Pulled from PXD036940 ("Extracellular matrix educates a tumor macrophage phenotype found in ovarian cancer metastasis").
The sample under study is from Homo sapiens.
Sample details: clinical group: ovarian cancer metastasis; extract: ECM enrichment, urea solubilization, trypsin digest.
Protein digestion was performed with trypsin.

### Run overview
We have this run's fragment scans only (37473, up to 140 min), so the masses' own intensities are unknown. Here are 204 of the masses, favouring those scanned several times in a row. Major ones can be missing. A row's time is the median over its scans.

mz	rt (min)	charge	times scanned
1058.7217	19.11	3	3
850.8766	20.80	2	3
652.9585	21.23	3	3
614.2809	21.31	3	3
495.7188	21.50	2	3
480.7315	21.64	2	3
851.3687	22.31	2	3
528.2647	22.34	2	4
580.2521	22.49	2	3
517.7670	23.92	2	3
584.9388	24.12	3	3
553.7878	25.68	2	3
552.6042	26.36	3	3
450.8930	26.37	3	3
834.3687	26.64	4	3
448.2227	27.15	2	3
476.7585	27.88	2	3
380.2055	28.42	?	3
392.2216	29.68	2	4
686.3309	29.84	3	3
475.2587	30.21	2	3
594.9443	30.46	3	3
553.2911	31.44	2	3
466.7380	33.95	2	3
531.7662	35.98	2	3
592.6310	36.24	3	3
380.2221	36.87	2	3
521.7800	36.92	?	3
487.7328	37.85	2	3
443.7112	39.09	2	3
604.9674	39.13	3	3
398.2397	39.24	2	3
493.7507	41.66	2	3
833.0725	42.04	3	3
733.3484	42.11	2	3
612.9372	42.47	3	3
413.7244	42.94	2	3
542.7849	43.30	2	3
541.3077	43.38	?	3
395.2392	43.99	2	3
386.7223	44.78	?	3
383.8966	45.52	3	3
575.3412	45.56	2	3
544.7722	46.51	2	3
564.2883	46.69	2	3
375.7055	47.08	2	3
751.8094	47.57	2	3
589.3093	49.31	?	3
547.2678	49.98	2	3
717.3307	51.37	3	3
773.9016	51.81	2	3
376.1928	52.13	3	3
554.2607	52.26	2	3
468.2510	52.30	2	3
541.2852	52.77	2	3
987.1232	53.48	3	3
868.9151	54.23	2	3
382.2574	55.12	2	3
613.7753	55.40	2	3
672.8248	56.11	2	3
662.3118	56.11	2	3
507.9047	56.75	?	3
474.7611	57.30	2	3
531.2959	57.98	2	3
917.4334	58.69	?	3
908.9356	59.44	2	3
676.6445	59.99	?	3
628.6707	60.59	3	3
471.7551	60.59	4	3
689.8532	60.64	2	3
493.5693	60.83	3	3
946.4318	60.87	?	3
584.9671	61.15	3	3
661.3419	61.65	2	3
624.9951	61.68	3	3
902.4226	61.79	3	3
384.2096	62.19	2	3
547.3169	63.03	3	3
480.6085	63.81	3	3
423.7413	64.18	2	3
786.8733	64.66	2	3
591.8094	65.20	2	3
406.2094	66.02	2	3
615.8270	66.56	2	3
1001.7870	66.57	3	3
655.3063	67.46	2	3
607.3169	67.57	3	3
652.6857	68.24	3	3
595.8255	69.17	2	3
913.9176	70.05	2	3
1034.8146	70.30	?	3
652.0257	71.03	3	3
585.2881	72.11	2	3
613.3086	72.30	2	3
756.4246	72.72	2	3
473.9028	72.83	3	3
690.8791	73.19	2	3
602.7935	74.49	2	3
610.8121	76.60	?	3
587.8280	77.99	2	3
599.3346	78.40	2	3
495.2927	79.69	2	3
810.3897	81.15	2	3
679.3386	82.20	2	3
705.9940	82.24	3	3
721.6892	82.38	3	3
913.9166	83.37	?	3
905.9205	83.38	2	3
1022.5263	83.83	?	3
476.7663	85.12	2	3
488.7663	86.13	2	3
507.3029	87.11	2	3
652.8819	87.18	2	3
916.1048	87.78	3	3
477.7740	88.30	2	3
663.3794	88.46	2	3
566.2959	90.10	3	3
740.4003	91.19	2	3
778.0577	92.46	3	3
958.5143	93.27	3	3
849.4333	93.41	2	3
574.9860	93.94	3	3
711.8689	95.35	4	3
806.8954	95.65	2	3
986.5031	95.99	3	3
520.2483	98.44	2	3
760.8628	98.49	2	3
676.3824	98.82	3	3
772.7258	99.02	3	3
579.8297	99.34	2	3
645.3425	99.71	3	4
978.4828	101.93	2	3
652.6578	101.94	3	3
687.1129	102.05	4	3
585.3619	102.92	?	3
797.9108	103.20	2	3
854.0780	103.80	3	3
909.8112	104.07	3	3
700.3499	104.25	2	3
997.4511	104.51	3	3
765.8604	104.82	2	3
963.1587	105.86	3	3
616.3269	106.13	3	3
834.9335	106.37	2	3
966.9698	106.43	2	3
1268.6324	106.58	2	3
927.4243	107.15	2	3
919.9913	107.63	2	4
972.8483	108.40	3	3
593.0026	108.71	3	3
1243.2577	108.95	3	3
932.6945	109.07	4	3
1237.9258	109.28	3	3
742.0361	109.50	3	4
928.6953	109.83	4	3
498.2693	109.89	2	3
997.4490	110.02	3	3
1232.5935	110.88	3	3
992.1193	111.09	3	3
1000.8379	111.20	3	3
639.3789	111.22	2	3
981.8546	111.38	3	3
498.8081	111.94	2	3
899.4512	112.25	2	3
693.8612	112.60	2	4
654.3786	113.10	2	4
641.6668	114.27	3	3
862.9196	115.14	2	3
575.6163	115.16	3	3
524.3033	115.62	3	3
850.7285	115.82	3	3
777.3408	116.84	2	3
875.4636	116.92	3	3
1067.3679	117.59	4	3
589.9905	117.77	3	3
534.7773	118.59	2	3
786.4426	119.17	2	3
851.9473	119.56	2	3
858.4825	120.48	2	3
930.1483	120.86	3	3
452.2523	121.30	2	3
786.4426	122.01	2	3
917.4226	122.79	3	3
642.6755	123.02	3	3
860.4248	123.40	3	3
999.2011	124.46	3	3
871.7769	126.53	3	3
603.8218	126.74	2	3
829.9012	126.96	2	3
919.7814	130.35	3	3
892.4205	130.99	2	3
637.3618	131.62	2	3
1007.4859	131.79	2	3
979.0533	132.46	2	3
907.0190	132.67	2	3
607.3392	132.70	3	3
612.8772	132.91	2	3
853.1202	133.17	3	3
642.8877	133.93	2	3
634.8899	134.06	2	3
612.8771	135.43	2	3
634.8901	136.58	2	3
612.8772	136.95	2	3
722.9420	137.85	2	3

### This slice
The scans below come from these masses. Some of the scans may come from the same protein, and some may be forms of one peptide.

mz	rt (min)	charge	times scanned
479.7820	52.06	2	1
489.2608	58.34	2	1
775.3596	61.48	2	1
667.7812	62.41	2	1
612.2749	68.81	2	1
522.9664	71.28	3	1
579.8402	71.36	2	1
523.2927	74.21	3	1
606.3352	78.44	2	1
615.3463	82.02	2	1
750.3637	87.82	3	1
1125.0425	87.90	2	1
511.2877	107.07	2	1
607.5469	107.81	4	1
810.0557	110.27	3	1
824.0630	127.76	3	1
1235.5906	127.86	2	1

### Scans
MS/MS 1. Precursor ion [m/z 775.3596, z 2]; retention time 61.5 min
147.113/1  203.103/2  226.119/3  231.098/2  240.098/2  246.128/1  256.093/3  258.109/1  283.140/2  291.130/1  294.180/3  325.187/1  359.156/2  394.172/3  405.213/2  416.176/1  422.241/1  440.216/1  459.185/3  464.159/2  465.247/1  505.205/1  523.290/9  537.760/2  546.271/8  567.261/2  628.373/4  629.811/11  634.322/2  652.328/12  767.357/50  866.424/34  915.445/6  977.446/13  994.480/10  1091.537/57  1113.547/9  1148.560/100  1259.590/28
Peptide candidates:
1. [Carbamyl]-TEQGPQVDETQFK, probability 0.90
Protein: Aldehyde dehydrogenase, mitochondrial (ALDH2, P05091)
Identified fragments: y(1) 147.113, y(2) 294.180, y(3) 422.241, y(4) 523.290, y(5) 652.328, y(6) 767.357, y(7) 866.424, y(8) 994.480, y(9) 1091.537, y(9)++ 546.271, y(10) 1148.560, b(4) 459.185, y(3)-NH3 405.213, y(5)-H2O 634.322, y(8)-NH3 977.446, y(9)-NH3++ 537.760, y(11)-NH3 1259.590, y(11)-H2O++ 629.811, b(2)-H2O 256.093, int ET-CO 203.103, int PQ 226.119, int ET 231.098, int EQ-H2O 240.098, int EQ 258.109, int QGP 283.140, int PQV 325.187, int ETQ 359.156, int PQVD 440.216

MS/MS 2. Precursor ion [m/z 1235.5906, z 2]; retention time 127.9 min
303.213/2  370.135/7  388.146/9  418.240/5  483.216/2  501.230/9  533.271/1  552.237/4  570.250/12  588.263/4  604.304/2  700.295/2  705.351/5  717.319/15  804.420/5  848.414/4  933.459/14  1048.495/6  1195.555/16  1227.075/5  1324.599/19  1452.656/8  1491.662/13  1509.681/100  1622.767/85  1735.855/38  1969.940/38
Peptide candidates:
1. [Carbamyl]-NTEISFILGQEFDEVTADDRK, probability 0.85
2. none of these, probability 0.15
Protein: Fatty acid-binding protein, adipocyte (FABP4, P15090)
Identified fragments: y(2) 303.213, y(3) 418.240, y(4) 533.271, y(5) 604.304, y(6) 705.351, y(7) 804.420, y(8) 933.459, y(9) 1048.495, y(10) 1195.555, y(11) 1324.599, y(12) 1452.656, y(13) 1509.681, y(14) 1622.767, y(15) 1735.855, y(17) 1969.940, b(3) 388.146, b(4) 501.230, b(5) 588.263, b(7) 848.414, y(13)-H2O 1491.662, b(3)-H2O 370.135, b(4)-H2O 483.216, b(5)-H2O 570.250, b(6)-H2O 717.319, precursor-NH3++ 1227.075

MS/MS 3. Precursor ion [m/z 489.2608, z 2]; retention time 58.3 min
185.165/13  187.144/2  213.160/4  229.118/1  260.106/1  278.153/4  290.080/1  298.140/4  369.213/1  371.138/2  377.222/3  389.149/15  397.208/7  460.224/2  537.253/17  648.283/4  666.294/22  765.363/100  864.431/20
Peptide candidates:
1. LVVEC[Carbamidomethyl]VMK, probability 0.99
Protein: Fatty acid-binding protein, adipocyte (FABP4, P15090)
Identified fragments: y(2) 278.153, y(3) 377.222, y(4) 537.253, y(5) 666.294, y(6) 765.363, y(7) 864.431, b(2) 213.160, y(5)-H2O 648.283, a(2) 185.165, int VE 229.118, int C[Carbamidomethyl]V 260.106, int EC[Carbamidomethyl] 290.080, int VEC[Carbamidomethyl]-H2O 371.138, int VEC[Carbamidomethyl] 389.149

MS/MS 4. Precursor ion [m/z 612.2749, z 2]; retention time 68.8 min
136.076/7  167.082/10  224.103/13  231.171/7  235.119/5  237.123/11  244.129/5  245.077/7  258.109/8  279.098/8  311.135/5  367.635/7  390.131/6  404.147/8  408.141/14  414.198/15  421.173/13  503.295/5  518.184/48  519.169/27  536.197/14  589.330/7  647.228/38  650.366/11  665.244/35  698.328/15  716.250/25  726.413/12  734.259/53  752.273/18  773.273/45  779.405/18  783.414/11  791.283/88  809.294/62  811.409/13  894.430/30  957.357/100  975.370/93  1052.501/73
Peptide candidates:
1. QEYDESGPSIV, probability 0.99
Protein: Actin, cytoplasmic 2 (ACTG1, P63261) (or a close relative)
Identified fragments: y(2) 231.171, b(2) 258.109, b(3) 421.173, b(4) 536.197, b(5) 665.244, b(6) 752.273, b(7) 809.294, b(3)-NH3 404.147, b(4)-H2O 518.184, b(4)-NH3 519.169, b(5)-H2O 647.228, b(6)-H2O 734.259, b(7)-H2O 791.283, b(9)-H2O 975.370, int DE 245.077, int YD 279.098, int EYD-H2O 390.131, int EYD 408.141, imm(Y) 136.076

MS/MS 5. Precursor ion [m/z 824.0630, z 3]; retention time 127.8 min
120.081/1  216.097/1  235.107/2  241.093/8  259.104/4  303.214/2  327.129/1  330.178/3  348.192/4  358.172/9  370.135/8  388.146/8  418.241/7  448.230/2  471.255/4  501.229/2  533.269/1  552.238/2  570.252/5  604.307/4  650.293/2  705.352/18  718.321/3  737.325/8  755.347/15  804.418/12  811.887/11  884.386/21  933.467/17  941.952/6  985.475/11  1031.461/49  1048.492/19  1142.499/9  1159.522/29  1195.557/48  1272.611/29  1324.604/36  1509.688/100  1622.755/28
The same neutral mass as scan 2, at another charge and at about the same time. The peaks in common include scan 2's y(6), y(7), y(8), y(9), y(10), y(11), y(13) and y(14).
Peptide candidates:
1. [Carbamyl]-NTEISFILGQEFDEVTADDRK, probability 0.85
2. none of these, probability 0.15
Protein: Fatty acid-binding protein, adipocyte (FABP4, P15090)
Identified fragments: y(2) 303.214, y(3) 418.241, y(4) 533.269, y(5) 604.307, y(6) 705.352, y(7) 804.418, y(8) 933.467, y(9) 1048.492, y(10) 1195.557, y(11) 1324.604, y(13) 1509.688, y(13)++ 755.347, y(14) 1622.755, y(14)++ 811.887, y(16)++ 941.952, y(17)++ 985.475, b(2) 259.104, b(3) 388.146, b(4) 501.229, y(9)-NH3 1031.461, y(12)-NH3++ 718.321, b(2)-H2O 241.093, b(3)-H2O 370.135, b(5)-H2O 570.252, int SF 235.107, int ISF-H2O 330.178, int ISF 348.192, imm(F) 120.081

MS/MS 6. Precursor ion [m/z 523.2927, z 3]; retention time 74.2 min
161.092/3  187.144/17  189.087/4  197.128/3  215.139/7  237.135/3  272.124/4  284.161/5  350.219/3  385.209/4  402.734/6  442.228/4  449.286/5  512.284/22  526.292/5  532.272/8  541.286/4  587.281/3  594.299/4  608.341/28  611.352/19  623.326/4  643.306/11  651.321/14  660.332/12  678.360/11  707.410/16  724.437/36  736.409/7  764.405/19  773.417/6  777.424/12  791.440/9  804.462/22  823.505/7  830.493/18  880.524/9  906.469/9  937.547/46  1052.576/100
Peptide candidates:
1. STITLDGGVLVHVQ[Deamidated]K, probability 0.90
Protein: Fatty acid-binding protein, adipocyte (FABP4, P15090)
Identified fragments: y(4) 512.284, y(5) 611.352, y(6) 724.437, y(7) 823.505, y(8) 880.524, y(9) 937.547, y(10) 1052.576, b(2) 189.087, y(6)-NH3 707.410, b(3)-H2O 284.161, b(4)-H2O 385.209, a(2) 161.092, int TI-CO 187.144, int TI-H2O 197.128, int TI 215.139, int VH 237.135, int LVH 350.219, int VLVH 449.286

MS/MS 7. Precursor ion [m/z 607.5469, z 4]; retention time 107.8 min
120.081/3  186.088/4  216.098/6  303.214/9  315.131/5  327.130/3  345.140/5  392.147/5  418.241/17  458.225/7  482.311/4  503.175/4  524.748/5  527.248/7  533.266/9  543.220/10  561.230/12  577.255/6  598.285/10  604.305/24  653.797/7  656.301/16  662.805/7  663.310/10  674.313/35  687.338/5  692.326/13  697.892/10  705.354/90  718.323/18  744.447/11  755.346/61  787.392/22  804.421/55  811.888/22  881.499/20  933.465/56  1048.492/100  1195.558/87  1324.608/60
Compared with scan 2, this peptide measures about 43.01 Da lighter. The peaks in common include that scan's y(4), y(5), y(6), y(7), y(8), y(9), y(10) and y(11). Moved by the same mass: that scan's b(3) to 345.140, b(4) to 458.225.
Peptide candidates:
1. NTEISFILGQEFDEVTADDRK, probability 0.99
Protein: Fatty acid-binding protein, adipocyte (FABP4, P15090)
Identified fragments: y(2) 303.214, y(3) 418.241, y(4) 533.266, y(5) 604.305, y(6) 705.354, y(7) 804.421, y(8) 933.465, y(9) 1048.492, y(9)++ 524.748, y(10) 1195.558, y(10)++ 598.285, y(11) 1324.608, y(11)++ 662.805, y(13)++ 755.346, y(14)++ 811.888, b(2) 216.098, b(3) 345.140, b(4) 458.225, b(6) 692.326, y(6)-H2O 687.338, y(11)-H2O++ 653.797, y(12)-NH3++ 718.323, b(3)-H2O 327.130, b(5)-H2O 527.248, b(6)-H2O 674.313, b(7)-H2O 787.392, int GQ 186.088, int GQE 315.131, int EFD 392.147, imm(F) 120.081, y(11)++ isotope 663.310

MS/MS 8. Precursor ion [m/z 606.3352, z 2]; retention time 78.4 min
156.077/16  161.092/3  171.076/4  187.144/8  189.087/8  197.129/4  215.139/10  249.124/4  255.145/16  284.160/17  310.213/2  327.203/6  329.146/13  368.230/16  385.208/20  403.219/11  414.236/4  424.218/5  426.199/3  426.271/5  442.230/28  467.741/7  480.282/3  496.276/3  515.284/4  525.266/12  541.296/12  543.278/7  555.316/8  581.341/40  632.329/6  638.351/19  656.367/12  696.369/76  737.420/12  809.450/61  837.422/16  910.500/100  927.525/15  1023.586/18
Compared with scan 6, this peptide measures about 356.20 Da lighter. Shared peaks include scan 6's b(2). Shifted by that mass: that scan's y(5) to 255.145 (y(2) here), y(6) to 368.230 (y(3) here), y(9) to 581.341 (y(6) here), y(10) to 696.369 (y(7) here).
Peptide candidates:
1. STITLDGGVLVH, probability 0.99
Protein: Fatty acid-binding protein, adipocyte (FABP4, P15090)
Identified fragments: y(1) 156.077, y(2) 255.145, y(3) 368.230, y(6) 581.341, y(7) 696.369, y(8) 809.450, y(9) 910.500, y(10) 1023.586, b(2) 189.087, b(4) 403.219, b(2)-H2O 171.076, b(3)-H2O 284.160, b(4)-H2O 385.208, a(2) 161.092, int TI-CO 187.144, int TI-H2O 197.129, int TI 215.139, int GGVL 327.203, int DGGV 329.146

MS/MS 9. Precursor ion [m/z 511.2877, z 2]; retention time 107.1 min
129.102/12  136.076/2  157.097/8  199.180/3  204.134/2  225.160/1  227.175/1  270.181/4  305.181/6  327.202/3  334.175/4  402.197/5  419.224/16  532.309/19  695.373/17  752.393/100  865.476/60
Peptide candidates:
1. [Carbamyl]-ILGYINTGK, probability 0.85
2. none of these, probability 0.15
Protein: Aldehyde dehydrogenase, mitochondrial (ALDH2, P05091)
Identified fragments: y(2) 204.134, y(3) 305.181, y(4) 419.224, y(5) 532.309, y(6) 695.373, y(7) 752.393, y(8) 865.476, b(1) 157.097, b(2) 270.181, b(3) 327.202, y(4)-NH3 402.197, a(1) 129.102, int LGY 334.175, imm(Y) 136.076

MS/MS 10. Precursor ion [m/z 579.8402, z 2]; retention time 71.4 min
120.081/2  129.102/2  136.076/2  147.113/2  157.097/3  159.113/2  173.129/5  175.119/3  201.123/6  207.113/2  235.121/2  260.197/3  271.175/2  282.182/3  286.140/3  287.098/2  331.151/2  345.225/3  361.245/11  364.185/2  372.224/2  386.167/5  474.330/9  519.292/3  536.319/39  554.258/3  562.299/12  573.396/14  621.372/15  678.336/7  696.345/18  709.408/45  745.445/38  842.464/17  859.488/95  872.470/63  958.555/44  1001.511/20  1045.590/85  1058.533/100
Peptide candidates:
1. ISVNGDVITIK, probability 0.99
Protein: Fatty acid-binding protein, adipocyte (FABP4, P15090)
Identified fragments: y(1) 147.113, y(2) 260.197, y(3) 361.245, y(4) 474.330, y(5) 573.396, y(7) 745.445, y(8) 859.488, y(9) 958.555, y(10) 1045.590, b(2) 201.123, y(1)-H2O 129.102, y(8)-NH3 842.464, b(3)-H2O 282.182, a(2) 173.129, int NGD 287.098, int VNGD 386.167

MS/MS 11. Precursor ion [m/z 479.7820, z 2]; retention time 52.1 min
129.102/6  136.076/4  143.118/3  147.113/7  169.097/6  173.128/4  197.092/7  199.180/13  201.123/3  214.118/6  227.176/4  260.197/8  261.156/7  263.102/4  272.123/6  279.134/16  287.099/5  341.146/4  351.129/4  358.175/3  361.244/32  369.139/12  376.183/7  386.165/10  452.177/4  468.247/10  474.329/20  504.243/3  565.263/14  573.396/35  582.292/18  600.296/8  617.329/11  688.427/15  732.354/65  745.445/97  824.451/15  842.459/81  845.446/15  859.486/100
Against scan 10, the neutral mass is about 200.12 Da lighter. Shared peaks include that scan's y(1), y(2), y(3), y(4), y(5), y(7) and y(8).
Peptide candidates:
1. VNGDVITIK, probability 0.99
Protein: Fatty acid-binding protein, adipocyte (FABP4, P15090)
Identified fragments: y(1) 147.113, y(2) 260.197, y(3) 361.244, y(4) 474.329, y(5) 573.396, y(6) 688.427, y(7) 745.445, y(8) 859.486, b(2) 214.118, b(4) 386.165, y(1)-H2O 129.102, y(8)-NH3 842.459, b(2)-NH3 197.092, b(4)-NH3 369.139, int GDV 272.123, int NGD 287.099

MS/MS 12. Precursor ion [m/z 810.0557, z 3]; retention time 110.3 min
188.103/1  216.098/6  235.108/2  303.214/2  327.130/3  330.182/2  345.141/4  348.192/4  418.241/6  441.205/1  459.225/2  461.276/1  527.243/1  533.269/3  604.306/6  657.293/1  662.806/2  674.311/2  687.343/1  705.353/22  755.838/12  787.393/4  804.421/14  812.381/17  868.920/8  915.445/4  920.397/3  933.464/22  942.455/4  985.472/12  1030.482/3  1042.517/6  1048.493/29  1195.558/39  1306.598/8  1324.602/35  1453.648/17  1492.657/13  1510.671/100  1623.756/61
Compared with scan 7, this peptide measures about 0.99 Da heavier. Shared peaks include that scan's y(5), y(6), y(7), y(8), y(9), y(10), y(11) and y(11)++. Moved by the same mass, divided by the ion's charge: that scan's y(13)++ to 755.838, y(14)++ to 812.381.
Peptide candidates:
1. NTEISFILGQ[Deamidated]EFDEVTADDRK, probability 0.99
Protein: Fatty acid-binding protein, adipocyte (FABP4, P15090)
Identified fragments: y(2) 303.214, y(3) 418.241, y(4) 533.269, y(5) 604.306, y(6) 705.353, y(7) 804.421, y(8) 933.464, y(9) 1048.493, y(10) 1195.558, y(11) 1324.602, y(11)++ 662.806, y(12) 1453.648, y(13) 1510.671, y(13)++ 755.838, y(14) 1623.756, y(14)++ 812.381, y(15)++ 868.920, y(16)++ 942.455, y(18)++ 1042.517, b(2) 216.098, b(3) 345.141, y(6)-H2O 687.343, y(8)-H2O 915.445, y(9)-H2O 1030.482, y(11)-H2O 1306.598, y(13)-H2O 1492.657, b(3)-H2O 327.130, b(5)-H2O 527.243, b(6)-H2O 674.311, b(7)-H2O 787.393, a(2) 188.103, int SF 235.108, int ISF-H2O 330.182, int ISF 348.192, int ISFI 461.276

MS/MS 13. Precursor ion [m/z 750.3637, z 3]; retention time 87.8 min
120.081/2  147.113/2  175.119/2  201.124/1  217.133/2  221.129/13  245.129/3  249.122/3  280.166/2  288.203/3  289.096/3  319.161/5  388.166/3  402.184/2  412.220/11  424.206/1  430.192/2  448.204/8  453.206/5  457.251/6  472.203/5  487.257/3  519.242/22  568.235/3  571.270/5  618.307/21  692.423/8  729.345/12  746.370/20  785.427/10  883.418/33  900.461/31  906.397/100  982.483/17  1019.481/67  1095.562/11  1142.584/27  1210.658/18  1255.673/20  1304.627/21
Peptide candidates:
1. TFPTVNPSTGEVIC[Carbamidomethyl]QVAEGDK, probability 0.99
Protein: Aldehyde dehydrogenase, mitochondrial (ALDH2, P05091)
Identified fragments: y(1) 147.113, y(3) 319.161, y(4) 448.204, y(5) 519.242, y(6) 618.307, y(7) 746.370, y(8) 906.397, y(9) 1019.481, y(12) 1304.627, b(2) 249.122, y(4)-H2O 430.192, y(7)-NH3 729.345, a(2) 221.129, int TV 201.124, int FP-CO 217.133, int FP 245.129, int C[Carbamidomethyl]Q 289.096, int C[Carbamidomethyl]QV 388.166, int PTVN 412.220, int PSTGE 472.203, int PSTGEV 571.270, imm(F) 120.081

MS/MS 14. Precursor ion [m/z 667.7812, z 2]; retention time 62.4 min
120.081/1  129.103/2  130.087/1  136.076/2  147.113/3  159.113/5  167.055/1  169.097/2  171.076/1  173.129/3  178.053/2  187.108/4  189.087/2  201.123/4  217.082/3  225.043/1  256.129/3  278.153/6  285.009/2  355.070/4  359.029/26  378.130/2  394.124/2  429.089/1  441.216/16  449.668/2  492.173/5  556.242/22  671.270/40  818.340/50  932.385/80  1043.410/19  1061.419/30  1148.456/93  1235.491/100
Peptide candidates:
1. VSSENFDDYMK, probability 0.99
Protein: Fatty acid-binding protein, adipocyte (FABP4, P15090) (or a close relative)
Identified fragments: y(1) 147.113, y(2) 278.153, y(3) 441.216, y(4) 556.242, y(5) 671.270, y(6) 818.340, y(7) 932.385, y(8) 1061.419, y(9) 1148.456, y(10) 1235.491, b(2) 187.108, y(1)-H2O 129.103, y(1)-NH3 130.087, y(8)-H2O 1043.410, b(2)-H2O 169.097, b(3)-H2O 256.129, a(2) 159.113, int SE-CO 189.087, int SE 217.082, int FDD 378.130, int DDY 394.124, int NFDD 492.173, imm(F) 120.081, imm(Y) 136.076

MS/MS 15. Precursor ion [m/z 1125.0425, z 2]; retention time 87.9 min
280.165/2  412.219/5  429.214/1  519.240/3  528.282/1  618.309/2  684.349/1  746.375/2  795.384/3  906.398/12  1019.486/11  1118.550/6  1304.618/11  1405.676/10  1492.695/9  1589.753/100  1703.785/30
The same neutral mass as scan 13, at another charge and at about the same time. The peaks in common include that scan's y(5), y(6), y(7), y(8), y(9) and y(12).
Peptide candidates:
1. TFPTVNPSTGEVIC[Carbamidomethyl]QVAEGDK, probability 0.99
Protein: Aldehyde dehydrogenase, mitochondrial (ALDH2, P05091)
Identified fragments: y(5) 519.240, y(6) 618.309, y(7) 746.375, y(8) 906.398, y(9) 1019.486, y(10) 1118.550, y(12) 1304.618, y(13) 1405.676, y(14) 1492.695, y(15) 1589.753, y(15)++ 795.384, y(16) 1703.785, b(4)-H2O 429.214, b(5)-H2O 528.282, int PTVN 412.219

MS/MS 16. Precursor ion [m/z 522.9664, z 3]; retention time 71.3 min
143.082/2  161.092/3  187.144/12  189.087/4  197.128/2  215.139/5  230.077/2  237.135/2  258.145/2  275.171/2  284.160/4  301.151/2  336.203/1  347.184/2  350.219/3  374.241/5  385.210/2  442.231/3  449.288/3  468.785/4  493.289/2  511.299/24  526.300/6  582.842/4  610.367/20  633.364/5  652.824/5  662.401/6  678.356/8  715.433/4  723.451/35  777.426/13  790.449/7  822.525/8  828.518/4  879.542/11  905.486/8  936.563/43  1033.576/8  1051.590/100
Relative to scan 6, this peptide measures about 0.98 Da lighter. The peaks in common include scan 6's b(2). Shifted by that mass: scan 6's y(4) to 511.299, y(5) to 610.367, y(6) to 723.451, y(7) to 822.525, y(8) to 879.542.
Peptide candidates:
1. STITLDGGVLVHVQK, probability 0.99
Protein: Fatty acid-binding protein, adipocyte (FABP4, P15090)
Identified fragments: y(2) 275.171, y(3) 374.241, y(4) 511.299, y(5) 610.367, y(6) 723.451, y(7) 822.525, y(8) 879.542, y(9) 936.563, y(9)++ 468.785, y(10) 1051.590, y(10)++ 526.300, y(11)++ 582.842, y(12)++ 633.364, b(2) 189.087, y(2)-NH3 258.145, y(4)-H2O 493.289, y(10)-H2O 1033.576, b(3)-H2O 284.160, b(4)-H2O 385.210, a(2) 161.092, int TI-CO 187.144, int TI-H2O 197.128, int TI 215.139, int DGG 230.077, int VH 237.135, int VHV 336.203, int LVH 350.219, int VLVH 449.288

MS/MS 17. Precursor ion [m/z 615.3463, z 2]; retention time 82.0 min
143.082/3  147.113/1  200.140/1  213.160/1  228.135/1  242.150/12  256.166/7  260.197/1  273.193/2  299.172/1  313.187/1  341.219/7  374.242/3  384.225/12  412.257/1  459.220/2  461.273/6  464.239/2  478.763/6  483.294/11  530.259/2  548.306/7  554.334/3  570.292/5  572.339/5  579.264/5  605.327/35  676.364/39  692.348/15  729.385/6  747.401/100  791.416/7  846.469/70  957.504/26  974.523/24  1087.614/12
Peptide candidates:
1. [Carbamyl]-VIQVAAGSSNLK, probability 0.85
2. none of these, probability 0.15
Protein: Aldehyde dehydrogenase, mitochondrial (ALDH2, P05091)
Identified fragments: y(1) 147.113, y(2) 260.197, y(3) 374.242, y(4) 461.273, y(5) 548.306, y(6) 605.327, y(7) 676.364, y(8) 747.401, y(9) 846.469, y(10) 974.523, y(11) 1087.614, b(1) 143.082, b(2) 256.166, b(3) 384.225, b(4) 483.294, b(5) 554.334, y(8)-H2O 729.385, y(10)-NH3 957.504, y(10)-H2O++ 478.763, int QV-CO 200.140, int QV 228.135, int IQ 242.150, int QVA 299.172, int IQV 341.219, int IQVA 412.257

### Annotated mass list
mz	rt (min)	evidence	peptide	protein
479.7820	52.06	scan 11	VNGDVITIK	FABP4
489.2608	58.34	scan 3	LVVEC[Carbamidomethyl]VMK	FABP4
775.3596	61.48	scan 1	[Carbamyl]-TEQGPQVDETQFK	ALDH2
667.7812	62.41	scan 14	VSSENFDDYMK	FABP4 (or a close relative)
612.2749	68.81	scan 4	QEYDESGPSIV	ACTG1 (or a close relative)
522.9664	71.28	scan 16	STITLDGGVLVHVQK	FABP4
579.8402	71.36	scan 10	ISVNGDVITIK	FABP4
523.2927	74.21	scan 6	STITLDGGVLVHVQ[Deamidated]K	FABP4
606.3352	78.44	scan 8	STITLDGGVLVH	FABP4
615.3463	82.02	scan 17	[Carbamyl]-VIQVAAGSSNLK	ALDH2
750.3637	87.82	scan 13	TFPTVNPSTGEVIC[Carbamidomethyl]QVAEGDK	ALDH2
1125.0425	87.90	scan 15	TFPTVNPSTGEVIC[Carbamidomethyl]QVAEGDK	ALDH2
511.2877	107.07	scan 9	[Carbamyl]-ILGYINTGK	ALDH2
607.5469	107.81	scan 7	NTEISFILGQEFDEVTADDRK	FABP4
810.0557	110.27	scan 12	NTEISFILGQ[Deamidated]EFDEVTADDRK	FABP4
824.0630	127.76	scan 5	[Carbamyl]-NTEISFILGQEFDEVTADDRK	FABP4
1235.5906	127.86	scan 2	[Carbamyl]-NTEISFILGQEFDEVTADDRK	FABP4

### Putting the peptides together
- Scans 1, 9, 13, 15 and 17: 4 peptides of Aldehyde dehydrogenase, mitochondrial (ALDH2, P05091). These scans cover residues 53-73, 269-280, 356-368 and 370-378 of its 517 residues.
- Scans 2, 3, 5, 6, 7, 8, 10, 11, 12, 14 and 16: 7 peptides of Fatty acid-binding protein, adipocyte (FABP4, P15090). These scans cover residues 12-22, 43-53, 60-80, 83-97 and 114-121 of its 132 residues. 1 of the peptides could also come from a close relative.